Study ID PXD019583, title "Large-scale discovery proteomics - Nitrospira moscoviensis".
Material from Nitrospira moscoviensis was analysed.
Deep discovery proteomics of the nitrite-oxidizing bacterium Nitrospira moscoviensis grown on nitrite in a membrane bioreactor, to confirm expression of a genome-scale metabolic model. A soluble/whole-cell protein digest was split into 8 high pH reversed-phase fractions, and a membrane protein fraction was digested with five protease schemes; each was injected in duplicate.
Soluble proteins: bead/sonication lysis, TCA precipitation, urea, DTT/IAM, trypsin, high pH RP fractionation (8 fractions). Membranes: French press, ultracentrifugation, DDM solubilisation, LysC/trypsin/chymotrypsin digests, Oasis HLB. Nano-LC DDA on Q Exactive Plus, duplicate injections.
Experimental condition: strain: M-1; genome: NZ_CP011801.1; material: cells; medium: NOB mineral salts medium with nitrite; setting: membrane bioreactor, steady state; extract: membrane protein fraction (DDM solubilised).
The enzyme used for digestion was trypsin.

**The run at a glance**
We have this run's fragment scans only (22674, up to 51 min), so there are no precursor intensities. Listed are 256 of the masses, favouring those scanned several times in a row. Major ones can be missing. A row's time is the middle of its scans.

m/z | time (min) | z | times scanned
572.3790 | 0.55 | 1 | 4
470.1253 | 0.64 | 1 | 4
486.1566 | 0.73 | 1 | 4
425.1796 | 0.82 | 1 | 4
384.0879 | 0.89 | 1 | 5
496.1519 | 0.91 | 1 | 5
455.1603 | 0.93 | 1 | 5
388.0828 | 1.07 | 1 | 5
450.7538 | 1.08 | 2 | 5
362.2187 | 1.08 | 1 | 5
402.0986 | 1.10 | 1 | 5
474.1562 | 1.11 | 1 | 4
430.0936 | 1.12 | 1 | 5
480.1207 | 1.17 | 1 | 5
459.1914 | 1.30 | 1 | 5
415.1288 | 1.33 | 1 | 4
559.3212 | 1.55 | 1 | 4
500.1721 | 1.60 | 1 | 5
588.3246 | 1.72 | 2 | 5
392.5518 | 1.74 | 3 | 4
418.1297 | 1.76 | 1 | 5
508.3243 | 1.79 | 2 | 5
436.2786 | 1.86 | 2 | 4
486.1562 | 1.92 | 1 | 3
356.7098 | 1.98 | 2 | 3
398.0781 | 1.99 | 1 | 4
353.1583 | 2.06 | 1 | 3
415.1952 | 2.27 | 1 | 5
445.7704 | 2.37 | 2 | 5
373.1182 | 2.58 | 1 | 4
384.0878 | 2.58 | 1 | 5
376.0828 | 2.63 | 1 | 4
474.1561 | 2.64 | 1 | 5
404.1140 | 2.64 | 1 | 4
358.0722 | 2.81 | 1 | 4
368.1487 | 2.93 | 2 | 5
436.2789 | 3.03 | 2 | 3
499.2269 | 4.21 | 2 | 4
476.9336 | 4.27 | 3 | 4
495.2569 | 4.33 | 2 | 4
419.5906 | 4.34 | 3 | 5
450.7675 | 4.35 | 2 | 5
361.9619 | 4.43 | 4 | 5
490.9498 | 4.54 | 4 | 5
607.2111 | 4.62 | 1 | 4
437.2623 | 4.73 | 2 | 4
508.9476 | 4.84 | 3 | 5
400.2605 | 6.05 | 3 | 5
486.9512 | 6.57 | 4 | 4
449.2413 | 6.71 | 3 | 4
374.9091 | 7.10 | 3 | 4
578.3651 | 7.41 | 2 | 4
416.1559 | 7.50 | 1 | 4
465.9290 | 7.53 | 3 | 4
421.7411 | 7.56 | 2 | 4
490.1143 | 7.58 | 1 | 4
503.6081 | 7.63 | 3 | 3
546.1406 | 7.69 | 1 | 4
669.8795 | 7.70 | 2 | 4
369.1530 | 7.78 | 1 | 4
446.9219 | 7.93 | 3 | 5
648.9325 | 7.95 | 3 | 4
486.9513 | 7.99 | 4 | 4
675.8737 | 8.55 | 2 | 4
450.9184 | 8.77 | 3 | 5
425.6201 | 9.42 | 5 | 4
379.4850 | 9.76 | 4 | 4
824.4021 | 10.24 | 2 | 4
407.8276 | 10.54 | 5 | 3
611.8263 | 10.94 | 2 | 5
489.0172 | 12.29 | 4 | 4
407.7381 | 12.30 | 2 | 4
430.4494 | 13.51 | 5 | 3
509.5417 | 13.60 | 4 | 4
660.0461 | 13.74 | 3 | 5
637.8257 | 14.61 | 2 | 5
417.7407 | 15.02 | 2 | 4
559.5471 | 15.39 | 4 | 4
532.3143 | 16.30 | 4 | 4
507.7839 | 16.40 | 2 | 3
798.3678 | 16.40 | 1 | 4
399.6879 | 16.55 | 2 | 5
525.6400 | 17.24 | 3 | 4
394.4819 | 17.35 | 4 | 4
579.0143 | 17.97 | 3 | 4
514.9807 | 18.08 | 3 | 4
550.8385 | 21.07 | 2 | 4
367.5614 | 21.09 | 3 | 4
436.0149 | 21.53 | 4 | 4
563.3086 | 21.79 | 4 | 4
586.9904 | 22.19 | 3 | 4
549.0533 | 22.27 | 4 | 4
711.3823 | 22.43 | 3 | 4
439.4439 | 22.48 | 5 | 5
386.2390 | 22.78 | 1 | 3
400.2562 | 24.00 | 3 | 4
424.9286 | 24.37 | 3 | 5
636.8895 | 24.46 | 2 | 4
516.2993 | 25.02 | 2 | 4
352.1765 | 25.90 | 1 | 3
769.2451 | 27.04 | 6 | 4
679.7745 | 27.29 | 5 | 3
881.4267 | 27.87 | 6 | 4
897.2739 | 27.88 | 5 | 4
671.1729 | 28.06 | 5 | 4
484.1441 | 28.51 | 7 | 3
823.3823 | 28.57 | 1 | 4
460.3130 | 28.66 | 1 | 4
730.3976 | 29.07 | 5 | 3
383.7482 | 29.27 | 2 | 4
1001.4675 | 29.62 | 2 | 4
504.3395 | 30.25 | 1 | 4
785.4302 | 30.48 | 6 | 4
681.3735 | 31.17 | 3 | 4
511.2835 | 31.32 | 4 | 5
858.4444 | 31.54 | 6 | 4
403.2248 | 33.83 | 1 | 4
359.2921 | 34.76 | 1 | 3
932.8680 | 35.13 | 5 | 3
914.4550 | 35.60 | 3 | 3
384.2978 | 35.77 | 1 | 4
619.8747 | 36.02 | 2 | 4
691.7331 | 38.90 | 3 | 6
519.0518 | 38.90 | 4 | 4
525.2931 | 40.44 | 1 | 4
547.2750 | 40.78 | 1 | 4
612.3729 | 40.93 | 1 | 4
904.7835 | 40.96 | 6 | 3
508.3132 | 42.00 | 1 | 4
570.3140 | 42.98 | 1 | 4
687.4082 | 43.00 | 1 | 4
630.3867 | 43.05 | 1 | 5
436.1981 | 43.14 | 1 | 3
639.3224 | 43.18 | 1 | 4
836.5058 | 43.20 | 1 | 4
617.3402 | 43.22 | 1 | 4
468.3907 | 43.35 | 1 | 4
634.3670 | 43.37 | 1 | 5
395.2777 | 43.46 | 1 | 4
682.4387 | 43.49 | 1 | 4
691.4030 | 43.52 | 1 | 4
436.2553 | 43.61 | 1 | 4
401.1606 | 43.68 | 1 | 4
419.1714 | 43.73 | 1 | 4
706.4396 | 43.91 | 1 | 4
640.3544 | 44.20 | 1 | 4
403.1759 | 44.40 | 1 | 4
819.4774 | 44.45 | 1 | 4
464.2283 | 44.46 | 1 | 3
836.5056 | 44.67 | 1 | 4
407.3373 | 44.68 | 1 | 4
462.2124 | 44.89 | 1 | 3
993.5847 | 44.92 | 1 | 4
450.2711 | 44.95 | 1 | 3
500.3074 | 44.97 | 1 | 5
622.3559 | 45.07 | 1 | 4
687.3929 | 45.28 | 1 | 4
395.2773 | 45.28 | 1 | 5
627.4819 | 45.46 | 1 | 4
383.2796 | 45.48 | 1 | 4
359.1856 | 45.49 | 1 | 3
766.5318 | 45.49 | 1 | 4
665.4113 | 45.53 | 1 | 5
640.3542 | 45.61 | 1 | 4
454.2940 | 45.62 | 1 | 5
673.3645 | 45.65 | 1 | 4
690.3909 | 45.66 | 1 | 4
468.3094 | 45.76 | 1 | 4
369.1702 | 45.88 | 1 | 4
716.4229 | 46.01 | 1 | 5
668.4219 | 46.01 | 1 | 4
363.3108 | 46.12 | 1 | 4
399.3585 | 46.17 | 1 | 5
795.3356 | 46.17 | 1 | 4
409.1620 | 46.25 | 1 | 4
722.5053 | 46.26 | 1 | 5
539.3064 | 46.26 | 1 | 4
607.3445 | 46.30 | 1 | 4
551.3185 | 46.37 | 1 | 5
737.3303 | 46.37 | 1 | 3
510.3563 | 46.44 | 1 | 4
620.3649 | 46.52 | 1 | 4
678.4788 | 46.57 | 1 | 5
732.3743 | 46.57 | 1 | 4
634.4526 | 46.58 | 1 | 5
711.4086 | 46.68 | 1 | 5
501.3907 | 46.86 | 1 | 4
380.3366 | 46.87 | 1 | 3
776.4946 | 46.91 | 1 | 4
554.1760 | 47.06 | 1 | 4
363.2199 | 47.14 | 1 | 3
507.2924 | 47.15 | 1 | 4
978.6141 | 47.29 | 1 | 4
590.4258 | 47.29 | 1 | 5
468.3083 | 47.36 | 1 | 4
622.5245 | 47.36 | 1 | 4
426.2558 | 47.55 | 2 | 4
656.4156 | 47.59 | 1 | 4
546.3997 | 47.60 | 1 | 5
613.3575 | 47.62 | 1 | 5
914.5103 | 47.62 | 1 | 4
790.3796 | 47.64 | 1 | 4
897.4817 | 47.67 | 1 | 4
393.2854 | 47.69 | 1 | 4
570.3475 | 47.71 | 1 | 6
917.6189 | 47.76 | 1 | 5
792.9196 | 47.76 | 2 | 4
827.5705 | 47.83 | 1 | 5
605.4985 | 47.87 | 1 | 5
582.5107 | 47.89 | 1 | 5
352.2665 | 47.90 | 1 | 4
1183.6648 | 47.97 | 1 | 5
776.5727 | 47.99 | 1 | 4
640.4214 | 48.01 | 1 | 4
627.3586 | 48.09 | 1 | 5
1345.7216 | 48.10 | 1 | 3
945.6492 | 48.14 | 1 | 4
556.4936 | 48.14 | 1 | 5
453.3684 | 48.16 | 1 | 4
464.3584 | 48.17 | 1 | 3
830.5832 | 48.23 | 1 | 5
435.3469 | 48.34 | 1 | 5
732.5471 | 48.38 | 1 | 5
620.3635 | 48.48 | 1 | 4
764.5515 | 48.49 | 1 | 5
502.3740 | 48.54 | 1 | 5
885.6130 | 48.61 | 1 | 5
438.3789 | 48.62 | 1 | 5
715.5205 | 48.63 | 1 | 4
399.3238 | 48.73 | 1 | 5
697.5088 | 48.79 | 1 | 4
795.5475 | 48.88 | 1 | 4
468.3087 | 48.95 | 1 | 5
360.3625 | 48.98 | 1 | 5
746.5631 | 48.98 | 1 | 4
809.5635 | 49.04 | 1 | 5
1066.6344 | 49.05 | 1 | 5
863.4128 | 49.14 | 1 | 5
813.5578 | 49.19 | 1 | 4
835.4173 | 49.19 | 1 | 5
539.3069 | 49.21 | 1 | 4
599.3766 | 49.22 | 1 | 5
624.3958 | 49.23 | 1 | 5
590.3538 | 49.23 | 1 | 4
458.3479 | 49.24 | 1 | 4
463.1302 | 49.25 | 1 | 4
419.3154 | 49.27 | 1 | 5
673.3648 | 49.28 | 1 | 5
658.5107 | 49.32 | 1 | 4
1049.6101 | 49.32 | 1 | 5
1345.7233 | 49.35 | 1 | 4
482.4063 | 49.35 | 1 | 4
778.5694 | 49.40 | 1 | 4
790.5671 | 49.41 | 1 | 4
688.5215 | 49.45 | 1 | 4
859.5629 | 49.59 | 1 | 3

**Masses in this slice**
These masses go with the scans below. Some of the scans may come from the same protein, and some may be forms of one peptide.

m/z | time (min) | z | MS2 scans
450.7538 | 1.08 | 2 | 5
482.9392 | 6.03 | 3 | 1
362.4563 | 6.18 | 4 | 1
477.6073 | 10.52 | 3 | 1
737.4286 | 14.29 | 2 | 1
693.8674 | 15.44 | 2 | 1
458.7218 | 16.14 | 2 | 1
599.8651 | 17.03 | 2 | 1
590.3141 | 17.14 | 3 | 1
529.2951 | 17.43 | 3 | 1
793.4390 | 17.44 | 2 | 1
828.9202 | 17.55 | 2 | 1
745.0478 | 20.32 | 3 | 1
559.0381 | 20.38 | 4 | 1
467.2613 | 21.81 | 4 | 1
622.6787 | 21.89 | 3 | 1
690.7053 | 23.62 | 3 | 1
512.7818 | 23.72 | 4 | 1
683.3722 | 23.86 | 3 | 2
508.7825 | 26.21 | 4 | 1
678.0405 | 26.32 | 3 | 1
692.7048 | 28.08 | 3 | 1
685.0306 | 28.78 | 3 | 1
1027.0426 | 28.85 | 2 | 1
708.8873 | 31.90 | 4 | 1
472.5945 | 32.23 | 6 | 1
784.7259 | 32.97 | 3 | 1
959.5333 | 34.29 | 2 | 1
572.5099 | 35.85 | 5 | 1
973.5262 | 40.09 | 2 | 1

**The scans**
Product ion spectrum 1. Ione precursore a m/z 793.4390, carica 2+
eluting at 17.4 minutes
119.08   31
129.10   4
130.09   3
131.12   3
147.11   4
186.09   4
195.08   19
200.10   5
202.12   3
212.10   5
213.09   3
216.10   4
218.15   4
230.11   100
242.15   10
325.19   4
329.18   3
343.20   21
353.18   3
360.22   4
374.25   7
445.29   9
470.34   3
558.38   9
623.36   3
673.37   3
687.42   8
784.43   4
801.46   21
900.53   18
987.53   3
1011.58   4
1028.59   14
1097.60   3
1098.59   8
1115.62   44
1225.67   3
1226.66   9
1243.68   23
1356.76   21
What each peak is: 129.10 is y1-H2O, 130.09 is y1-NH3, 147.11 is y1, 202.12 is a2, 212.10 is b2-H2O, 213.09 is b2-NH3, 216.10 is int. QS, 218.15 is y2, 230.11 is b2, 242.15 is int. QL, 325.19 is b3-H2O, 329.18 is int. LQS, 343.20 is b3, 374.25 is y3, 445.29 is y4, 558.38 is y5, 687.42 is y6, 784.43 is parent-H2O++, 801.46 is y7, 900.53 is y8, 1011.58 is y9-NH3, 1028.59 is y9, 1097.60 is y10-H2O, 1098.59 is y10-NH3, 1115.62 is y10, 1225.67 is y11-H2O, 1226.66 is y11-NH3, 1243.68 is y11, 1356.76 is y12
First choice: TQLQSQVNELARAK 0.99
Protein: Putative Murein lipoprotein (Modular protein) (NITMOv2_2049, A0A0K2GBY7)

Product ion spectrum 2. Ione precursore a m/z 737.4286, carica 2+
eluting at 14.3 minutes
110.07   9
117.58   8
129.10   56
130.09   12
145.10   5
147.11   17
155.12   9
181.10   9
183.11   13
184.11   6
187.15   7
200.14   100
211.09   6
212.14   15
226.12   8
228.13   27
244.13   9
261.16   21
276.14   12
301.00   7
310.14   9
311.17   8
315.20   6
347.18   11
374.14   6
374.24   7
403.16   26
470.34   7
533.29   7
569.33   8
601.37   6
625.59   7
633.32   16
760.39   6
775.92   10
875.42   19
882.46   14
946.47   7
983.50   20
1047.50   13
What each peak is: 129.10 is y1-H2O, 130.09 is y1-NH3, 147.11 is y1, 212.14 is b2-CH4SO, 244.13 is y2-NH3, 261.16 is y2, 276.14 is b2, 347.18 is b3, 374.24 is y3, 601.37 is y5
First choice: M[Oxidation]KAKEGVINLLNK 0.99
Protein: Bacterioferritin (bfrB, A0A0K2G8K8)

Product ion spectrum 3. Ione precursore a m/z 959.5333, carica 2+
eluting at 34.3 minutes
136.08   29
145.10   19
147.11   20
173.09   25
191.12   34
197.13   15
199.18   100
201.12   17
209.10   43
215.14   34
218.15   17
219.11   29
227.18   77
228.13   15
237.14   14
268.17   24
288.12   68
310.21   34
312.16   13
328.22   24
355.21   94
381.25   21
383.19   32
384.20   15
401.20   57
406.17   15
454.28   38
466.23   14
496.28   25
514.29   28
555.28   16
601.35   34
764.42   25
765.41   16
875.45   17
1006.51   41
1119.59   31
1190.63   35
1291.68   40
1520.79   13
What each peak is: 136.08 is immonium Y, 145.10 is int. TA-CO, 147.11 is y1, 173.09 is int. TA, 197.13 is int. LT-H2O, 199.18 is a2, 201.12 is y2-NH3, 209.10 is int. HA, 215.14 is int. LT, 218.15 is y2, 227.18 is b2, 228.13 is int. IN, 237.14 is int. VH, 288.12 is int. TAD, 310.21 is b3-H2O, 328.22 is b3, 355.21 is y3, 381.25 is b4-H2O, 384.20 is int. FVH, 401.20 is int. LTAD, 406.17 is int. NQY, 454.28 is y4, 496.28 is b5-H2O, 514.29 is b5, 601.35 is y5, 764.42 is y6, 875.45 is y7-NH3, 1006.51 is y8, 1119.59 is y9, 1190.63 is y10, 1291.68 is y11
First choice: ILTADLTAINQYFVHAK 0.90
Protein: Bacterioferritin (bfrB, A0A0K2G8K8)

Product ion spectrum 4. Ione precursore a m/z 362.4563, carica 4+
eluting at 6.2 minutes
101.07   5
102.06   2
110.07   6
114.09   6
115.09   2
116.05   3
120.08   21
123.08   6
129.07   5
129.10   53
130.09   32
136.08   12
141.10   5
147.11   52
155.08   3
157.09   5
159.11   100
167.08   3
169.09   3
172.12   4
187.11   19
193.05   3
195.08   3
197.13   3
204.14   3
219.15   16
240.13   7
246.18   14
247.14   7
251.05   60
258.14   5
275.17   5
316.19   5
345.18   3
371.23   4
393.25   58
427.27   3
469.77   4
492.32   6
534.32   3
What each peak is: 101.07 is immonium Q, 102.06 is immonium E, 129.10 is y1-H2O, 130.09 is y1-NH3, 147.11 is y1, 240.13 is b2-H2O, 246.18 is y2, 258.14 is b2, 371.23 is b3
First choice: KEIGQM[Oxidation]QKEIVK 0.90
Protein: Small ribosomal subunit protein uS2 (rpsB, A0A0K2GB56)

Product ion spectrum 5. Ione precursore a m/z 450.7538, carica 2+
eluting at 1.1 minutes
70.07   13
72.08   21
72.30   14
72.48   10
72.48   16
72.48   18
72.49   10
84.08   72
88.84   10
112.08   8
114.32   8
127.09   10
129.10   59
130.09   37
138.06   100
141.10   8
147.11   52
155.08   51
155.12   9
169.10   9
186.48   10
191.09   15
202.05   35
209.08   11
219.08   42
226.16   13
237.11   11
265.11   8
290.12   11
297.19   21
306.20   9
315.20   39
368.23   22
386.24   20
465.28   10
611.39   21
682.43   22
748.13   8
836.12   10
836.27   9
What each peak is: 70.07 is immonium P, 84.08 is immonium K-NH3, 129.10 is y1-H2O, 130.09 is y1-NH3, 147.11 is y1, 155.08 is b2-CH4SO, 191.09 is a2, 219.08 is b2, 290.12 is b3, 297.19 is y3-H2O, 306.20 is y6++, 315.20 is y3, 368.23 is y4-H2O, 386.24 is y4, 465.28 is int. PKAPA, 611.39 is y6, 682.43 is y7
First choice: AM[Oxidation]APKAPAK 0.99
Protein: Putative Murein lipoprotein (Modular protein) (NITMOv2_2049, A0A0K2GBY7)

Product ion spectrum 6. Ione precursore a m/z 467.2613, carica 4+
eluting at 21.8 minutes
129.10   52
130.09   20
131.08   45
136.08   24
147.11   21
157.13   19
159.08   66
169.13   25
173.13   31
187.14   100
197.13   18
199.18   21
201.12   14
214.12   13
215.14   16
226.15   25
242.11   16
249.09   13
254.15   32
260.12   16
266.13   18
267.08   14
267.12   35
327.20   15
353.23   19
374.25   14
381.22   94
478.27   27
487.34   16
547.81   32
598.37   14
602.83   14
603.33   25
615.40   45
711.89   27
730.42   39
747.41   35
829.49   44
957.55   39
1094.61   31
What each peak is: 129.10 is y1-H2O, 130.09 is y1-NH3, 131.08 is a2, 147.11 is y1, 159.08 is b2, 187.14 is int. TI-CO, 197.13 is int. TI-H2O, 201.12 is y2-NH3, 215.14 is int. TI, 242.11 is b3-H2O, 260.12 is b3, 374.25 is y3, 547.81 is y9++, 598.37 is y5-NH3, 602.83 is y10-H2O++, 603.33 is y10-NH3++, 615.40 is y5, 711.89 is y12++, 730.42 is y6, 747.41 is y13++, 829.49 is y7, 957.55 is y8, 1094.61 is y9
First choice: TGTIASLQHQVDQLRAK 0.99
Protein: Putative Murein lipoprotein (Modular protein) (NITMOv2_2049, A0A0K2GBY7)

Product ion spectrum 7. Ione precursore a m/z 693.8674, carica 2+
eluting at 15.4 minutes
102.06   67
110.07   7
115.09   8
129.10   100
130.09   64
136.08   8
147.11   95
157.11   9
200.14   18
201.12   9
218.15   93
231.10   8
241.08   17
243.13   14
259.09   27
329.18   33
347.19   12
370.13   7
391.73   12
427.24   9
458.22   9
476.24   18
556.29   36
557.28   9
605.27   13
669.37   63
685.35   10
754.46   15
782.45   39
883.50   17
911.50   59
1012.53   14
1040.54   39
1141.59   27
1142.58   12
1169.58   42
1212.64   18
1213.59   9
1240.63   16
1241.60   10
What each peak is: 102.06 is immonium E, 129.10 is y1-H2O, 130.09 is y1-NH3, 147.11 is y1, 200.14 is y2-H2O, 201.12 is y2-NH3, 218.15 is y2, 231.10 is int. EE-CO, 241.08 is int. EE-H2O, 243.13 is int. EI, 259.09 is int. EE, 329.18 is y3-H2O, 347.19 is y3, 391.73 is b7++, 427.24 is b4, 458.22 is y4-H2O, 476.24 is y4, 556.29 is b5, 605.27 is y5, 669.37 is b6, 685.35 is parent-NH3++, 754.46 is a7, 782.45 is b7, 883.50 is a8, 911.50 is b8, 1040.54 is b9, 1141.59 is a10, 1169.58 is b10, 1213.59 is y11-NH3, 1240.63 is b11
First choice: RQAAEILEEEAK 0.99
Protein: Small ribosomal subunit protein uS2 (rpsB, A0A0K2GB56)

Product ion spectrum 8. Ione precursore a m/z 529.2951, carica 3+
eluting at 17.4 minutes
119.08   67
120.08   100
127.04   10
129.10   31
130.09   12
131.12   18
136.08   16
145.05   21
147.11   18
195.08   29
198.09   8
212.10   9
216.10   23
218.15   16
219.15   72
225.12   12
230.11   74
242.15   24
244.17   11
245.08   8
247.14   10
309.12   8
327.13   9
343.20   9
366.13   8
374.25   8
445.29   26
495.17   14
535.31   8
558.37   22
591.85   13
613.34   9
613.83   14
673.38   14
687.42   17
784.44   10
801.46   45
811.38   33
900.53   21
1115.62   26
The same neutral mass as scan 1, in a different charge state and at about the same time. The peaks in common include that scan's y2, y3, y4, y5, y6, y7, y8 and y10.
What each peak is: 129.10 is y1-H2O, 130.09 is y1-NH3, 147.11 is y1, 212.10 is b2-H2O, 218.15 is y2, 230.11 is b2, 343.20 is b3, 374.25 is y3, 445.29 is y4, 558.37 is y5, 613.34 is y11-H2O++, 613.83 is y11-NH3++, 687.42 is y6, 784.44 is y7-NH3, 801.46 is y7, 900.53 is y8, 1115.62 is y10
First choice: TQLQSQVNELARAK 0.99
Protein: Putative Murein lipoprotein (Modular protein) (NITMOv2_2049, A0A0K2GBY7)

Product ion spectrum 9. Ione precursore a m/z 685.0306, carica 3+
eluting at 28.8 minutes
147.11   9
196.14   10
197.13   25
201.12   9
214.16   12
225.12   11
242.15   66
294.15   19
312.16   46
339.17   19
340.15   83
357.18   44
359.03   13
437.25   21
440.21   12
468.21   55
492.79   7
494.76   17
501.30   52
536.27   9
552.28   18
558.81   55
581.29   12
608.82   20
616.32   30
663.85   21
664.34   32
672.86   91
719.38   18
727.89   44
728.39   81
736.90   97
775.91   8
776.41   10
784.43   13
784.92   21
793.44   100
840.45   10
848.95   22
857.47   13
What each peak is: 147.11 is y1, 201.12 is int. LS, 214.16 is int. LQ-CO, 242.15 is int. LQ, 312.16 is a3, 340.15 is b3, 357.18 is int. DLQ, 440.21 is a4, 468.21 is b4, 492.79 is y8-NH3++, 501.30 is y8++, 558.81 is y9++, 581.29 is b5, 616.32 is y10++, 672.86 is y11++, 727.89 is y12-H2O++, 728.39 is y12-NH3++, 736.90 is y12++, 784.92 is y13-NH3++, 793.44 is y13++, 848.95 is y14-NH3++, 857.47 is y14++
First choice: [Gln->pyro-Glu]-QDLQIQLDDLSRVNREK 0.99
Protein: Putative Murein lipoprotein (Modular protein) (NITMOv2_2049, A0A0K2GBY7)

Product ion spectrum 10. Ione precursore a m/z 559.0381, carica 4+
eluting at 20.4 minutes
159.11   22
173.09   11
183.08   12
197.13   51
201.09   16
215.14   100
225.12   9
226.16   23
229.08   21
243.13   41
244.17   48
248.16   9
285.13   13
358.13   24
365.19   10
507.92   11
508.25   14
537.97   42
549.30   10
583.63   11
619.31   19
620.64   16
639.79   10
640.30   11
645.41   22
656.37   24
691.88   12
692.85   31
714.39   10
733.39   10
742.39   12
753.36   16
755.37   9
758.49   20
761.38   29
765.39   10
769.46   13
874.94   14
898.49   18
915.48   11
What each peak is: 215.14 is a2, 225.12 is b2-H2O, 226.16 is y2-H2O, 243.13 is b2, 244.17 is y2, 365.19 is int. AGVH, 507.92 is y12+++, 508.25 is y12+++ M+1, 583.63 is y15+++, 619.31 is y10++, 692.85 is y11++, 761.38 is y12++, 874.94 is y15++, 915.48 is y7
First choice: ELLEAGVHFGHQTNRWNPK 0.90
Protein: Small ribosomal subunit protein uS2 (rpsB, A0A0K2GB56)

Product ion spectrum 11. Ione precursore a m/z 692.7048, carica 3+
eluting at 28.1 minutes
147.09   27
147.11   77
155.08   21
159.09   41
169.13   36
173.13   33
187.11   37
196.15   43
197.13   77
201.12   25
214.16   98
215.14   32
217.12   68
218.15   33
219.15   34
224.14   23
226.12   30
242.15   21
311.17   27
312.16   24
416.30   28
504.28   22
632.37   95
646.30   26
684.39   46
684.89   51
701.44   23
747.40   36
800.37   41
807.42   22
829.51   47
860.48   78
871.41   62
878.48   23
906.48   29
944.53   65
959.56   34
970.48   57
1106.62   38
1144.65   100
What each peak is: 147.11 is y1, 226.12 is int. PGA, 632.37 is y5, 646.30 is b5, 747.40 is y6, 800.37 is b7, 807.42 is b8-CH4SO, 860.48 is y7, 871.41 is b8, 906.48 is b9-CH4SO, 959.56 is y8, 970.48 is b9, 1106.62 is y9
First choice: [Formyl]-NM[Oxidation]RSLPGAVFVLDTRVEK 0.80
Protein: Small ribosomal subunit protein uS2 (rpsB, A0A0K2GB56), if the peptide is right

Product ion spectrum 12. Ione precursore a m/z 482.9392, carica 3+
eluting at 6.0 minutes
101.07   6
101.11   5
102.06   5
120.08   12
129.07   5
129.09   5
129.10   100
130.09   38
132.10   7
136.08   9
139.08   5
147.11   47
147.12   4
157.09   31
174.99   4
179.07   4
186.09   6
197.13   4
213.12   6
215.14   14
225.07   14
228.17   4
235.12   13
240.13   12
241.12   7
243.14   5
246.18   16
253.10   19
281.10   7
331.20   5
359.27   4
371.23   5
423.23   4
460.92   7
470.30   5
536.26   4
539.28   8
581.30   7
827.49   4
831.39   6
Same neutral mass as scan 4, in a different charge state and at about the same time. The peaks in common include scan 4's b3, y1 and y2.
What each peak is: 101.07 is immonium Q, 101.11 is a1, 102.06 is immonium E, 129.10 is y1-H2O, 130.09 is y1-NH3, 147.11 is y1, 228.17 is y2-H2O, 240.13 is b2-H2O, 241.12 is b2-NH3, 246.18 is y2, 359.27 is y3, 371.23 is b3, 470.30 is y4-H2O, 536.26 is b9-NH3++, 539.28 is b5-NH3
First choice: KEIGQM[Oxidation]QKEIVK 0.90
Protein: Small ribosomal subunit protein uS2 (rpsB, A0A0K2GB56)

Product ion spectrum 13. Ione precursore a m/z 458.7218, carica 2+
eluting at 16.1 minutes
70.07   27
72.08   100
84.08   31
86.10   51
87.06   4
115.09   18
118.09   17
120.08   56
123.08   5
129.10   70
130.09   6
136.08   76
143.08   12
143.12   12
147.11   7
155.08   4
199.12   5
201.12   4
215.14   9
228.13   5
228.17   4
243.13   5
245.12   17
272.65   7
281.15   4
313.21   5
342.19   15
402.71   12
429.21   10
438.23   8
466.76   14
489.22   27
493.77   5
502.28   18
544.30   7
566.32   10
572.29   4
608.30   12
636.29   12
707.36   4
What each peak is: 72.08 is immonium V, 87.06 is immonium N, 118.09 is y1, 120.08 is immonium F, 136.08 is immonium Y, 245.12 is b4++, 281.15 is y2, 342.19 is b3, 489.22 is b4, 572.29 is b5-CH4SO, 608.30 is a5, 636.29 is b5
First choice: RANM[Oxidation]FYV 0.95
Protein: Small ribosomal subunit protein uS2 (rpsB, A0A0K2GB56)

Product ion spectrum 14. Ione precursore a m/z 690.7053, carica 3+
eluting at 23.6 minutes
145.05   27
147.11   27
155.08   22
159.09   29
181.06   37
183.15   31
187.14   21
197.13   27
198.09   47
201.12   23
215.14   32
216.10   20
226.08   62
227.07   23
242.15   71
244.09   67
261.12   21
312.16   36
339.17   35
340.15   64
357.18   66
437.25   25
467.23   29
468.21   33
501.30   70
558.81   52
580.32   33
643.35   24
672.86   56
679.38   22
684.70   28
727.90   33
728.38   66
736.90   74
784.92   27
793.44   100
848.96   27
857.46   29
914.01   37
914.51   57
Compared with scan 9, this peptide measures about 17.02 Da heavier. Recurring here: scan 9's y1, y8++, y9++, y11++, y12++, y13++ and y14++. Shifted by that mass: scan 9's b3 to 357.18.
What each peak is: 147.11 is y1, 201.12 is int. LS, 216.10 is a2, 226.08 is b2-H2O, 227.07 is b2-NH3, 242.15 is int. LQ, 244.09 is b2, 339.17 is b3-H2O, 340.15 is b3-NH3, 357.18 is b3, 467.23 is b4-H2O, 468.21 is b4-NH3, 501.30 is y8++, 558.81 is y9++, 580.32 is b5-H2O, 672.86 is y11++, 684.70 is parent-H2O+++, 727.90 is y12-H2O++, 728.38 is y12-NH3++, 736.90 is y12++, 784.92 is y13-NH3++, 793.44 is y13++, 848.96 is y14-NH3++, 857.46 is y14++, 914.01 is y15++, 914.51 is y15++ M+1
First choice: QDLQIQLDDLSRVNREK 0.99
Protein: Putative Murein lipoprotein (Modular protein) (NITMOv2_2049, A0A0K2GBY7)

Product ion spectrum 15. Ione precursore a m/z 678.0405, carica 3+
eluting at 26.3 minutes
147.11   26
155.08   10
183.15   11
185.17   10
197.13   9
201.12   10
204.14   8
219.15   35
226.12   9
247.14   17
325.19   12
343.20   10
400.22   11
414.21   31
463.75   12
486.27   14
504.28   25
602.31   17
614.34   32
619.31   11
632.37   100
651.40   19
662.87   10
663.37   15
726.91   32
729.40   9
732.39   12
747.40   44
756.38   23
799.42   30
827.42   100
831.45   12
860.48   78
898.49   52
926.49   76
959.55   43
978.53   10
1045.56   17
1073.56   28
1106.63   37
What each peak is: 147.11 is y1, 155.08 is int. PG, 201.12 is int. SL, 219.15 is int. VF-CO, 226.12 is int. PGA, 247.14 is int. VF, 325.19 is int. PGAV, 414.21 is b8++, 463.75 is b9++, 486.27 is int. LDTR, 602.31 is b5, 632.37 is y5, 729.40 is y6-H2O, 747.40 is y6, 756.38 is b7, 799.42 is a8, 827.42 is b8, 860.48 is y7, 898.49 is a9, 926.49 is b9, 959.55 is y8, 1045.56 is a10, 1073.56 is b10, 1106.63 is y9
First choice: NMRSLPGAVFVLDTRVEK 0.99
Protein: Small ribosomal subunit protein uS2 (rpsB, A0A0K2GB56)

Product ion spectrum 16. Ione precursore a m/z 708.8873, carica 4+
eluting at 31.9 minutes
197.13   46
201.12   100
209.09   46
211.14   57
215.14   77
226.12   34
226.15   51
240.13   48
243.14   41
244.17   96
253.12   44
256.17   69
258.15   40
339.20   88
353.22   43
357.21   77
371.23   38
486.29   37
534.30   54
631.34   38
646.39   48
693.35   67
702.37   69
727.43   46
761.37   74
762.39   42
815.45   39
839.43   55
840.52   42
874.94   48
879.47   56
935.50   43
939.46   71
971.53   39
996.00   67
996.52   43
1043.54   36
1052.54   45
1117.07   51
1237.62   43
What each peak is: 197.13 is int. TI-H2O, 201.12 is int. VT, 215.14 is int. TI, 226.15 is y2-H2O, 240.13 is int. KE-H2O, 243.14 is int. EL, 244.17 is y2, 256.17 is b3, 258.15 is int. KE, 339.20 is b4-H2O, 353.22 is int. IKE-H2O, 357.21 is b4, 371.23 is int. IKE, 646.39 is b13-H2O++, 727.43 is b7, 761.37 is y12++, 839.43 is y14++, 840.52 is b8, 874.94 is y15++, 939.46 is y16++, 996.00 is y17++, 1043.54 is y8, 1052.54 is y18++, 1117.07 is y19++, 1237.62 is y10
First choice: GVVTIKELLEAGVHFGHQTNRWNPK at M+2 0.99
Protein: Small ribosomal subunit protein uS2 (rpsB, A0A0K2GB56)

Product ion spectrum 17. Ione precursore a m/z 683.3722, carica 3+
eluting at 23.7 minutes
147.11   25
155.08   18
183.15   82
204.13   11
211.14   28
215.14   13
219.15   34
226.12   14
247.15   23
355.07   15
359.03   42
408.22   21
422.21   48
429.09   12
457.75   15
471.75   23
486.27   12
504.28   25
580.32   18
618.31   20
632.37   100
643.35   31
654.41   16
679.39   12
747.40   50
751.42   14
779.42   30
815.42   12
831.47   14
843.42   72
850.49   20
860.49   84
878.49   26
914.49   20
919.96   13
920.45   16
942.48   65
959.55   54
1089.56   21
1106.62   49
Relative to scan 15, the neutral mass is about 16.00 Da heavier. Recurring here: scan 15's y1, y5, y6, y7, y8 and y9. Moved by the same mass, divided by the ion's charge: scan 15's b5 to 618.31, b8 to 843.42, b8++ to 422.21, b9 to 942.48, b9++ to 471.75.
What each peak is: 147.11 is y1, 155.08 is int. PG, 183.15 is int. LP-CO, 211.14 is int. LP, 219.15 is int. VF-CO, 226.12 is int. PGA, 247.15 is int. VF, 422.21 is b8++, 471.75 is b9++, 486.27 is int. LDTR, 618.31 is b5, 632.37 is y5, 747.40 is y6, 779.42 is b8-CH4SO, 815.42 is a8, 843.42 is b8, 860.49 is y7, 878.49 is b9-CH4SO, 914.49 is a9, 942.48 is b9, 959.55 is y8, 1089.56 is b10, 1106.62 is y9
First choice: NM[Oxidation]RSLPGAVFVLDTRVEK 0.90
Protein: Small ribosomal subunit protein uS2 (rpsB, A0A0K2GB56)

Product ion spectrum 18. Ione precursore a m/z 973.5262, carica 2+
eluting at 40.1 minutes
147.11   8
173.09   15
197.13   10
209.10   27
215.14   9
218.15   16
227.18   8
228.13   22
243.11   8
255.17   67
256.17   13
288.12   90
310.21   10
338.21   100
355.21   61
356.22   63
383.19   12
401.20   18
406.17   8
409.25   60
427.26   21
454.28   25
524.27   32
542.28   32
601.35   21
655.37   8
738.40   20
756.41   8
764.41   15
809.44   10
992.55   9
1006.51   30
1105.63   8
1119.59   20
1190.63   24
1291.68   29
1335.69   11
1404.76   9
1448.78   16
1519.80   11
Against scan 3, this peptide measures about 27.99 Da heavier. The peaks in common include that scan's y3, y4, y5, y6, y8, y9, y10 and y11. Shifted by that mass: that scan's b3 to 356.22, b5 to 542.28.
What each peak is: 147.11 is y1, 173.09 is int. TA, 197.13 is int. LT-H2O, 209.10 is int. HA, 215.14 is int. LT, 218.15 is y2, 227.18 is a2, 228.13 is int. IN, 243.11 is int. NQ, 255.17 is b2, 288.12 is int. TAD, 338.21 is b3-H2O, 355.21 is y3, 356.22 is b3, 401.20 is int. LTAD, 406.17 is int. NQY, 409.25 is b4-H2O, 427.26 is b4, 454.28 is y4, 524.27 is b5-H2O, 542.28 is b5, 601.35 is y5, 655.37 is b6, 738.40 is b7-H2O, 756.41 is b7, 764.41 is y6, 809.44 is b8-H2O, 1006.51 is y8, 1119.59 is y9, 1190.63 is y10, 1291.68 is y11, 1404.76 is y12, 1519.80 is y13
First choice: [Formyl]-ILTADLTAINQYFVHAK 0.90
Protein: Bacterioferritin (bfrB, A0A0K2G8K8)

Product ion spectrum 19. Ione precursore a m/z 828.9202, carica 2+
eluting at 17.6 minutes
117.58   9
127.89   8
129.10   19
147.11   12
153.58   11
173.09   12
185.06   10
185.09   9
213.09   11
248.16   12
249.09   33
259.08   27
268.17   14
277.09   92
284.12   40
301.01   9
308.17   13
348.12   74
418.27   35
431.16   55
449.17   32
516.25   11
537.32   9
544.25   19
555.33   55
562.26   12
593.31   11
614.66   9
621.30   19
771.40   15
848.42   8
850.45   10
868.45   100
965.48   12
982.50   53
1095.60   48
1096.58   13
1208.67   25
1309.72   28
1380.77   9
What each peak is: 129.10 is y1-H2O, 147.11 is y1, 173.09 is int. AT, 185.09 is int. PS, 213.09 is b2-CH4SO, 248.16 is y2, 249.09 is a2, 259.08 is b2-H2O, 277.09 is b2, 284.12 is b3-CH4SO, 308.17 is int. HGL, 348.12 is b3, 418.27 is y4, 431.16 is b4-H2O, 449.17 is b4, 537.32 is y5-H2O, 544.25 is b5-H2O, 555.33 is y5, 562.26 is b5, 621.30 is int. PSEHGL, 771.40 is y7, 850.45 is y8-H2O, 868.45 is y8, 965.48 is y9-NH3, 982.50 is y9, 1095.60 is y10, 1208.67 is y11, 1309.72 is y12, 1380.77 is y13
First choice: M[Oxidation]EATLLNPSEHGLTK 0.99
Protein: Small ribosomal subunit protein uS2 (rpsB, A0A0K2GB56)

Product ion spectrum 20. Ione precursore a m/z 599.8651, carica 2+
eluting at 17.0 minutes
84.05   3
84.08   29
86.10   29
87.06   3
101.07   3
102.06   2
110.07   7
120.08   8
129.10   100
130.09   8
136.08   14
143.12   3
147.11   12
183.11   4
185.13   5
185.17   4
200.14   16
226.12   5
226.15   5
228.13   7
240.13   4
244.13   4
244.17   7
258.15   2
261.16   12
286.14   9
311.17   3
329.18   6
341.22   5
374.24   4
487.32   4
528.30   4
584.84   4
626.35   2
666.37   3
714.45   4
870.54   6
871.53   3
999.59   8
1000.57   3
Compared with scan 2, this peptide measures about 275.13 Da lighter. The peaks in common include that scan's y1, y2 and y3.
What each peak is: 84.05 is immonium E-H2O, 84.08 is immonium K-NH3, 86.10 is immonium L/I, 87.06 is immonium N, 102.06 is immonium E, 129.10 is y1-H2O, 130.09 is y1-NH3, 147.11 is y1, 183.11 is b2-NH3, 200.14 is b2, 244.13 is y2-NH3, 261.16 is y2, 286.14 is int. EGV, 311.17 is b3-H2O, 329.18 is b3, 341.22 is int. INL, 374.24 is y3, 487.32 is y4, 714.45 is y6, 870.54 is y8, 999.59 is y9
First choice: AKEGVINLLNK 0.99
Protein: Bacterioferritin (bfrB, A0A0K2G8K8)

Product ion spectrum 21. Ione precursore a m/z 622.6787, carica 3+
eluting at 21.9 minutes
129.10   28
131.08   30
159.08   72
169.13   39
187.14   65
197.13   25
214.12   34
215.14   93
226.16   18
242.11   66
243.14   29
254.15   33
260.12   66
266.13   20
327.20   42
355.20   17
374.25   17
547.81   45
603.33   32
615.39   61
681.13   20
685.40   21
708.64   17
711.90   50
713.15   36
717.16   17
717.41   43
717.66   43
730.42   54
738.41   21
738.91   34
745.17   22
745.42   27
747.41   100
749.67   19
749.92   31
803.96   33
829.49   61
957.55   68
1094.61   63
Same neutral mass as scan 6, at another charge and at about the same time. The peaks in common include scan 6's y5, y6, y7, y8, y9, y9++, y12++ and y13++.
What each peak is: 129.10 is y1-H2O, 131.08 is a2, 159.08 is b2, 187.14 is int. TI-CO, 197.13 is int. TI-H2O, 215.14 is int. TI, 242.11 is b3-H2O, 260.12 is b3, 266.13 is int. QH, 355.20 is b4-H2O, 374.25 is y3, 547.81 is y9++, 603.33 is y10-NH3++, 615.39 is y5, 711.90 is y12++, 730.42 is y6, 738.41 is y13-H2O++, 738.91 is y13-NH3++, 747.41 is y13++, 803.96 is y14++, 829.49 is y7, 957.55 is y8, 1094.61 is y9
First choice: TGTIASLQHQVDQLRAK 0.99
Protein: Putative Murein lipoprotein (Modular protein) (NITMOv2_2049, A0A0K2GBY7)

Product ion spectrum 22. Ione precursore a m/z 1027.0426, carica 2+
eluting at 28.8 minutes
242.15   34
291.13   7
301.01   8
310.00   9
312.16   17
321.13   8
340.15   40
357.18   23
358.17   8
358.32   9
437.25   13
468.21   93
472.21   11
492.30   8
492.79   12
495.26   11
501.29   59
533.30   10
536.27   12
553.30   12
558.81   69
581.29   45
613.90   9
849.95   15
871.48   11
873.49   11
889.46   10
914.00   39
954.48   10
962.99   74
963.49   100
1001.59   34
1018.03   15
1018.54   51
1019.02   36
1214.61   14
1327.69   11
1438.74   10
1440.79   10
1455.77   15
The same neutral mass as scan 9, at another charge and at about the same time. The peaks in common include that scan's b3, b4, b5, y8++ and y9++.
What each peak is: 242.15 is int. LQ, 312.16 is a3, 340.15 is b3, 357.18 is int. DLQ, 468.21 is b4, 472.21 is int. QLDD, 492.79 is y8-NH3++, 501.29 is y8++, 553.30 is a5, 558.81 is y9++, 581.29 is b5, 871.48 is y7-NH3, 889.46 is b15++, 914.00 is y15++, 1001.59 is y8, 1018.03 is parent-H2O++, 1018.54 is parent-NH3++, 1214.61 is y10-NH3, 1327.69 is y11-NH3, 1455.77 is y12-NH3
First choice: [Gln->pyro-Glu]-QDLQIQLDDLSRVNREK 0.90
Protein: Putative Murein lipoprotein (Modular protein) (NITMOv2_2049, A0A0K2GBY7)

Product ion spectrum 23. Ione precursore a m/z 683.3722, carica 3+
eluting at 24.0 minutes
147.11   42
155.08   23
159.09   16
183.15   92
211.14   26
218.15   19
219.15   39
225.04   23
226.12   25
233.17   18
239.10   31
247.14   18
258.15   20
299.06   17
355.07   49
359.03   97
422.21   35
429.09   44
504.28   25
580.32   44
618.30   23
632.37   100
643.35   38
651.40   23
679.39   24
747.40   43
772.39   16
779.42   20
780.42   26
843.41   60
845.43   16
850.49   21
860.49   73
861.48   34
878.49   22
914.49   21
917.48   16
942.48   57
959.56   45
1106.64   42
Same precursor as scan 17 and at about the same time. Recurring here: scan 17's b8, b8++, b9, y1, y5, y6, y7 and y8.
What each peak is: 147.11 is y1, 226.12 is int. PGA, 258.15 is y2-H2O, 422.21 is b8++, 618.30 is b5, 632.37 is y5, 747.40 is y6, 772.39 is b7, 779.42 is b8-CH4SO, 843.41 is b8, 860.49 is y7, 878.49 is b9-CH4SO, 914.49 is a9, 942.48 is b9, 959.56 is y8
First choice: NM[Oxidation]RSLPGAVFVLDTRVEK 0.99
Protein: Small ribosomal subunit protein uS2 (rpsB, A0A0K2GB56)

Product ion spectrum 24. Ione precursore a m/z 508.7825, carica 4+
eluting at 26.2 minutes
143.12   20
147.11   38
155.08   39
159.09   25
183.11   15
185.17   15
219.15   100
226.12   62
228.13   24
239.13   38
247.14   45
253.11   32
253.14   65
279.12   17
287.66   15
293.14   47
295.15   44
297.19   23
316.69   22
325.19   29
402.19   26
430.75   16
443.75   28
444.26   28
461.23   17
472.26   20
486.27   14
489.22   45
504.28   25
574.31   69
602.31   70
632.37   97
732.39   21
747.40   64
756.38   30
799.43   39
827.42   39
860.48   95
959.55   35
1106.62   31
The same neutral mass as scan 15, in a different charge state and at about the same time. The peaks in common include that scan's b7, b8, y1, y5, y6, y7, y8 and y9.
What each peak is: 147.11 is y1, 155.08 is int. PG, 219.15 is int. VF-CO, 226.12 is int. PGA, 228.13 is int. GAV, 247.14 is int. VF, 316.69 is y5++, 325.19 is int. PGAV, 402.19 is b3, 430.75 is y7++, 461.23 is a4, 472.26 is int. PGAVF, 486.27 is int. LDTR, 489.22 is b4, 504.28 is parent-H2O++++, 574.31 is a5, 602.31 is b5, 632.37 is y5, 747.40 is y6, 756.38 is b7, 799.43 is a8, 827.42 is b8, 860.48 is y7, 959.55 is y8, 1106.62 is y9
First choice: NMRSLPGAVFVLDTRVEK 0.99
Protein: Small ribosomal subunit protein uS2 (rpsB, A0A0K2GB56)

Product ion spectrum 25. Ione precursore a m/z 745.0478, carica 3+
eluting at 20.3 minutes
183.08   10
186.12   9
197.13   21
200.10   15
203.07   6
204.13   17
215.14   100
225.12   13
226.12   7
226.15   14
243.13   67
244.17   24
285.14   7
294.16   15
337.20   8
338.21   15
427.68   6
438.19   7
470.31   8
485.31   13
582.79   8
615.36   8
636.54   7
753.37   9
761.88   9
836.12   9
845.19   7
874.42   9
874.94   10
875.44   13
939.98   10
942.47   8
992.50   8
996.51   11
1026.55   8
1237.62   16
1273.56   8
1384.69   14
The same neutral mass as scan 10, at another charge and at about the same time. The peaks in common include scan 10's b2, y2 and y15++.
What each peak is: 215.14 is a2, 225.12 is b2-H2O, 226.15 is y2-H2O, 243.13 is b2, 244.17 is y2, 285.14 is int. HF, 294.16 is int. GVH, 338.21 is b3-H2O, 874.94 is y15++, 875.44 is y15++ M+1, 996.51 is b9, 1237.62 is y10, 1384.69 is y11
First choice: ELLEAGVHFGHQTNRWNPK 0.90
Protein: Small ribosomal subunit protein uS2 (rpsB, A0A0K2GB56)

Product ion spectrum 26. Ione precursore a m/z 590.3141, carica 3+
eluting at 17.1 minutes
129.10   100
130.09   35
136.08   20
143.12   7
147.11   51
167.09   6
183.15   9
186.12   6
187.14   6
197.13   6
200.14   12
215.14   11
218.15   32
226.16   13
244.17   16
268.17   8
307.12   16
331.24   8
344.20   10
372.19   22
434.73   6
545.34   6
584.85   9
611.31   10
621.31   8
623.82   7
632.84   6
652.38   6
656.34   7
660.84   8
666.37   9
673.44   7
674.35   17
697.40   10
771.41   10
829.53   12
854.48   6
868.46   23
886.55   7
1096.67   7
Relative to scan 19, the neutral mass is about 112.09 Da heavier. The peaks in common include that scan's y1, y7 and y8. Moved by the same mass: scan 19's b5 to 674.35 (b6 here).
What each peak is: 129.10 is y1-H2O, 130.09 is y1-NH3, 147.11 is y1, 434.73 is y8++, 621.31 is int. PSEHGL, 656.34 is b6-H2O, 674.35 is b6, 771.41 is y7, 868.46 is y8
First choice: KMEATLLNPSEHGLTK 0.90
Protein: Small ribosomal subunit protein uS2 (rpsB, A0A0K2GB56)

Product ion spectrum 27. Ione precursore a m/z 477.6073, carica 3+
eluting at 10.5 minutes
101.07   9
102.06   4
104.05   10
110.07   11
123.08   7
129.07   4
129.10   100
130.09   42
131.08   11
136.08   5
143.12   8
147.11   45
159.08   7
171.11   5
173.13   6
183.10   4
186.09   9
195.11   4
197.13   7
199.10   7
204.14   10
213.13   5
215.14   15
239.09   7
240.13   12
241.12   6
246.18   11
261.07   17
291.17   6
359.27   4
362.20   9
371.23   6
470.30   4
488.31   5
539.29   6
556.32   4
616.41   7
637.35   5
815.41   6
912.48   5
Relative to scan 12, the neutral mass is about 16.00 Da lighter. Shared peaks include that scan's b3, y1, y2 and y3.
What each peak is: 101.07 is immonium Q, 102.06 is immonium E, 104.05 is immonium M, 129.10 is y1-H2O, 130.09 is y1-NH3, 147.11 is y1, 240.13 is b2-H2O, 241.12 is b2-NH3, 246.18 is y2, 359.27 is y3, 371.23 is b3, 470.30 is y4-H2O, 488.31 is y4, 539.29 is b5-NH3, 616.41 is y5, 815.41 is b7
First choice: KEIGQMQKEIVK 0.99
Protein: Small ribosomal subunit protein uS2 (rpsB, A0A0K2GB56)

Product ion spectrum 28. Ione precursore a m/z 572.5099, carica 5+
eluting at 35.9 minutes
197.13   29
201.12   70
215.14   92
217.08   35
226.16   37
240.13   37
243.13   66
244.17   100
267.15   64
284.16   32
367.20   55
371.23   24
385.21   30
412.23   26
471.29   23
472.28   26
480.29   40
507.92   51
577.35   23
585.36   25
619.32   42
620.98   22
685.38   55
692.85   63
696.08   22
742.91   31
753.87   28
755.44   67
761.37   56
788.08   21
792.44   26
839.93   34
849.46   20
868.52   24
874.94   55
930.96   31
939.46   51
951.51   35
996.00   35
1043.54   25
What each peak is: 197.13 is int. TI-H2O, 201.12 is int. VT, 215.14 is int. TI, 226.16 is y2-H2O, 243.13 is int. EL, 244.17 is y2, 284.16 is b3, 367.20 is b4-H2O, 371.23 is int. IKE, 385.21 is b4, 472.28 is int. TIKE, 480.29 is b5-H2O, 507.92 is y12+++, 619.32 is y10++, 692.85 is y11++, 755.44 is b7, 761.37 is y12++, 868.52 is b8, 874.94 is y15++, 930.96 is y16-NH3++, 939.46 is y16++, 996.00 is y17++, 1043.54 is y8
First choice: [Formyl]-GVVTIKELLEAGVHFGHQTNRWNPK 0.40
Protein: Small ribosomal subunit protein uS2 (rpsB, A0A0K2GB56), if the peptide is right

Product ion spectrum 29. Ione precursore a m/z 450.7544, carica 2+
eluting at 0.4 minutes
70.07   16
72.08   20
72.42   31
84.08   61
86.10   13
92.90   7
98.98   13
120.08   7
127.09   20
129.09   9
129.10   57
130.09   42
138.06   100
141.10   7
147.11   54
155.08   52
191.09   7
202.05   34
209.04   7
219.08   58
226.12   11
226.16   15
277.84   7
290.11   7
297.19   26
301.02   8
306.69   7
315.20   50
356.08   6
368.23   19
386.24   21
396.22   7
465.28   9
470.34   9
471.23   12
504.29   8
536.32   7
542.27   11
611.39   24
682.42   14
The same precursor as scan 5. Recurring here: scan 5's b2, b3, y1, y3, y4, y6 and y7.
What each peak is: 70.07 is immonium P, 84.08 is immonium K-NH3, 129.10 is y1-H2O, 130.09 is y1-NH3, 147.11 is y1, 155.08 is b2-CH4SO, 191.09 is a2, 219.08 is b2, 226.12 is b3-CH4SO, 290.11 is b3, 297.19 is y3-H2O, 315.20 is y3, 368.23 is y4-H2O, 386.24 is y4, 465.28 is int. PKAPA, 611.39 is y6, 682.42 is y7
First choice: AM[Oxidation]APKAPAK 0.99
Protein: Putative Murein lipoprotein (Modular protein) (NITMOv2_2049, A0A0K2GBY7)

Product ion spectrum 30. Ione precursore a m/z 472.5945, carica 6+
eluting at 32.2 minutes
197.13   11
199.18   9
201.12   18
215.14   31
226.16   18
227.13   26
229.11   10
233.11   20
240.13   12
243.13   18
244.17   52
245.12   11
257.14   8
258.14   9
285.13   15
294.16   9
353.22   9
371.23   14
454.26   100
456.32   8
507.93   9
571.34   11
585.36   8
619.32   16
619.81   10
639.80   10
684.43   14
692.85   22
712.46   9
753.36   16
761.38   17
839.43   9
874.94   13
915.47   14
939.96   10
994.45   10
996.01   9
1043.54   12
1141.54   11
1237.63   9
Compared with scan 10, the neutral mass is about 597.40 Da heavier. Recurring here: that scan's y2, y7, y10++, y11++, y12++, y12+++ and y15++.
What each peak is: 226.16 is y2-H2O, 244.17 is y2, 294.16 is int. GVH, 353.22 is int. IKE-H2O, 371.23 is int. IKE, 507.93 is y12+++, 619.32 is y10++, 692.85 is y11++, 761.38 is y12++, 839.43 is y14++, 874.94 is y15++, 915.47 is y7, 996.01 is y17++, 1043.54 is y8, 1237.63 is y10
First choice: GVVTIKELLEAGVHFGHQTNRWNPK 0.90
Protein: Small ribosomal subunit protein uS2 (rpsB, A0A0K2GB56)

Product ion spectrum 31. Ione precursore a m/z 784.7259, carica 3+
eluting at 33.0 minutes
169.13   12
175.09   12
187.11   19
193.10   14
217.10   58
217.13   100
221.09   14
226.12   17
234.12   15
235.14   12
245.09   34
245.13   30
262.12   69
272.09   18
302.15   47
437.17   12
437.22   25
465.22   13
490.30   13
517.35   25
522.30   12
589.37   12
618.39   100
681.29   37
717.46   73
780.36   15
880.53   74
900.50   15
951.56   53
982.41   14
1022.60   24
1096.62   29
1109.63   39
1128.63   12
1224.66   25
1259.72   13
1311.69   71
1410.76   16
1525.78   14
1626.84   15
What each peak is: 187.11 is int. VS, 193.10 is int. GY-CO, 217.13 is int. PF-CO, 221.09 is int. GY, 234.12 is a2, 245.09 is b2-NH3, 245.13 is int. PF, 262.12 is b2, 302.15 is int. PFG, 437.17 is int. GYTD, 465.22 is int. PFGY, 517.35 is y4, 618.39 is y5, 681.29 is int. PFGYTD, 717.46 is y6, 880.53 is y7, 951.56 is y8, 1022.60 is y9, 1109.63 is y10, 1224.66 is y11, 1311.69 is y12, 1410.76 is y13, 1525.78 is y14, 1626.84 is y15
First choice: FNPFGYTDVSDSAAYVTTLRK 0.99
Protein: Uncharacterized protein (NITMOv2_0502, A0A0K2G7L3)

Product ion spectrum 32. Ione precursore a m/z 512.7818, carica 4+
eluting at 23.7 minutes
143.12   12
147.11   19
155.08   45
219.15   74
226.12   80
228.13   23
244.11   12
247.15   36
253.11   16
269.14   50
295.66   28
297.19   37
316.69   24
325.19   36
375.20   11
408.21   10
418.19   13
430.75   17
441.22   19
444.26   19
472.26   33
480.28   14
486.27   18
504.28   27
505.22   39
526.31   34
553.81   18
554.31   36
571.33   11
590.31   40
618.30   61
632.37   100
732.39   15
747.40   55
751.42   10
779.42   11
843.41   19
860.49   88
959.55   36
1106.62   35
The same neutral mass as scan 17, in a different charge state and at about the same time. The peaks in common include that scan's b5, b8, y1, y5, y6, y7, y8 and y9.
What each peak is: 147.11 is y1, 155.08 is int. PG, 219.15 is int. VF-CO, 226.12 is int. PGA, 228.13 is int. GAV, 244.11 is b4-H2O++, 247.15 is int. VF, 253.11 is b4++, 316.69 is y5++, 325.19 is int. PGAV, 375.20 is int. GAVF, 418.19 is b3, 430.75 is y7++, 441.22 is b4-CH4SO, 472.26 is int. DTRV, 480.28 is y8++, 486.27 is int. LDTR, 505.22 is b4, 553.81 is y9++, 554.31 is b5-CH4SO, 571.33 is int. PGAVFV, 590.31 is a5, 618.30 is b5, 632.37 is y5, 747.40 is y6, 779.42 is b8-CH4SO, 843.41 is b8, 860.49 is y7, 959.55 is y8, 1106.62 is y9
First choice: NM[Oxidation]RSLPGAVFVLDTRVEK 0.99
Protein: Small ribosomal subunit protein uS2 (rpsB, A0A0K2GB56)

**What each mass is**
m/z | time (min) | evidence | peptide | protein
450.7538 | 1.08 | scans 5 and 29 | AM[Oxidation]APKAPAK | Putative Murein lipoprotein (Modular protein) (A0A0K2GBY7)
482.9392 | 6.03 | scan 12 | KEIGQM[Oxidation]QKEIVK | rpsB
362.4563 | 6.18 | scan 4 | KEIGQM[Oxidation]QKEIVK | rpsB
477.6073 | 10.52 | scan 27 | KEIGQMQKEIVK | rpsB
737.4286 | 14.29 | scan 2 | M[Oxidation]KAKEGVINLLNK | bfrB
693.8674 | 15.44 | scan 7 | RQAAEILEEEAK | rpsB
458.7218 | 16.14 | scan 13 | RANM[Oxidation]FYV | rpsB
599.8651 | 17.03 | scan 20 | AKEGVINLLNK | bfrB
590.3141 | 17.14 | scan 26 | KMEATLLNPSEHGLTK | rpsB
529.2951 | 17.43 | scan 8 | TQLQSQVNELARAK | Putative Murein lipoprotein (Modular protein) (A0A0K2GBY7)
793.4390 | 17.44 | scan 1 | TQLQSQVNELARAK | Putative Murein lipoprotein (Modular protein) (A0A0K2GBY7)
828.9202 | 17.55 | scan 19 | M[Oxidation]EATLLNPSEHGLTK | rpsB
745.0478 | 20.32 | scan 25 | ELLEAGVHFGHQTNRWNPK | rpsB
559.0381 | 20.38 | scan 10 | ELLEAGVHFGHQTNRWNPK | rpsB
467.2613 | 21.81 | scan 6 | TGTIASLQHQVDQLRAK | Putative Murein lipoprotein (Modular protein) (A0A0K2GBY7)
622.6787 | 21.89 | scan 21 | TGTIASLQHQVDQLRAK | Putative Murein lipoprotein (Modular protein) (A0A0K2GBY7)
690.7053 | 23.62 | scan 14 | QDLQIQLDDLSRVNREK | Putative Murein lipoprotein (Modular protein) (A0A0K2GBY7)
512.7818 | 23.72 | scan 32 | NM[Oxidation]RSLPGAVFVLDTRVEK | rpsB
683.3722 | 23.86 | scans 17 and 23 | NM[Oxidation]RSLPGAVFVLDTRVEK | rpsB
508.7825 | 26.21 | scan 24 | NMRSLPGAVFVLDTRVEK | rpsB
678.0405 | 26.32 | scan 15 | NMRSLPGAVFVLDTRVEK | rpsB
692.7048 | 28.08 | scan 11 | [Formyl]-NM[Oxidation]RSLPGAVFVLDTRVEK (uncertain) | rpsB, if the peptide is right
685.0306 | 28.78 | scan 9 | [Gln->pyro-Glu]-QDLQIQLDDLSRVNREK | Putative Murein lipoprotein (Modular protein) (A0A0K2GBY7)
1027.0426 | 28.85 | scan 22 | [Gln->pyro-Glu]-QDLQIQLDDLSRVNREK | Putative Murein lipoprotein (Modular protein) (A0A0K2GBY7)
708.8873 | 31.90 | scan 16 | GVVTIKELLEAGVHFGHQTNRWNPK at M+2 | rpsB
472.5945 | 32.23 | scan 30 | GVVTIKELLEAGVHFGHQTNRWNPK | rpsB
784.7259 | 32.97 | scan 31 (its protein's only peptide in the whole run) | FNPFGYTDVSDSAAYVTTLRK | Uncharacterized protein (A0A0K2G7L3) (rests on one peptide)
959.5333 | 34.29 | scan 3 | ILTADLTAINQYFVHAK | bfrB
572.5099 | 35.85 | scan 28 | [Formyl]-GVVTIKELLEAGVHFGHQTNRWNPK (only a guess) | rpsB, if the peptide is right
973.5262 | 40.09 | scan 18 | [Formyl]-ILTADLTAINQYFVHAK | bfrB

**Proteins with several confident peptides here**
- Scans 1, 5, 6, 8, 9, 14, 21, 22 and 29: 4 peptides of Putative Murein lipoprotein (Modular protein) (NITMOv2_2049, A0A0K2GBY7). These scans cover residues 52-99 and 103-111 of its 135 residues.
- Scans 2, 3, 18 and 20: 3 peptides of Bacterioferritin (bfrB, A0A0K2G8K8). These scans cover residues 1-30 of its 158 residues.
- Scans 4, 7, 10, 12, 13, 15, 16, 17, 19, 23, 24, 25, 26, 27, 30 and 32: 8 peptides of Small ribosomal subunit protein uS2 (rpsB, A0A0K2GB56). These scans cover residues 2-26, 74-92, 116-143 and 153-170 of its 257 residues. Scans 11 and 28 may belong here too.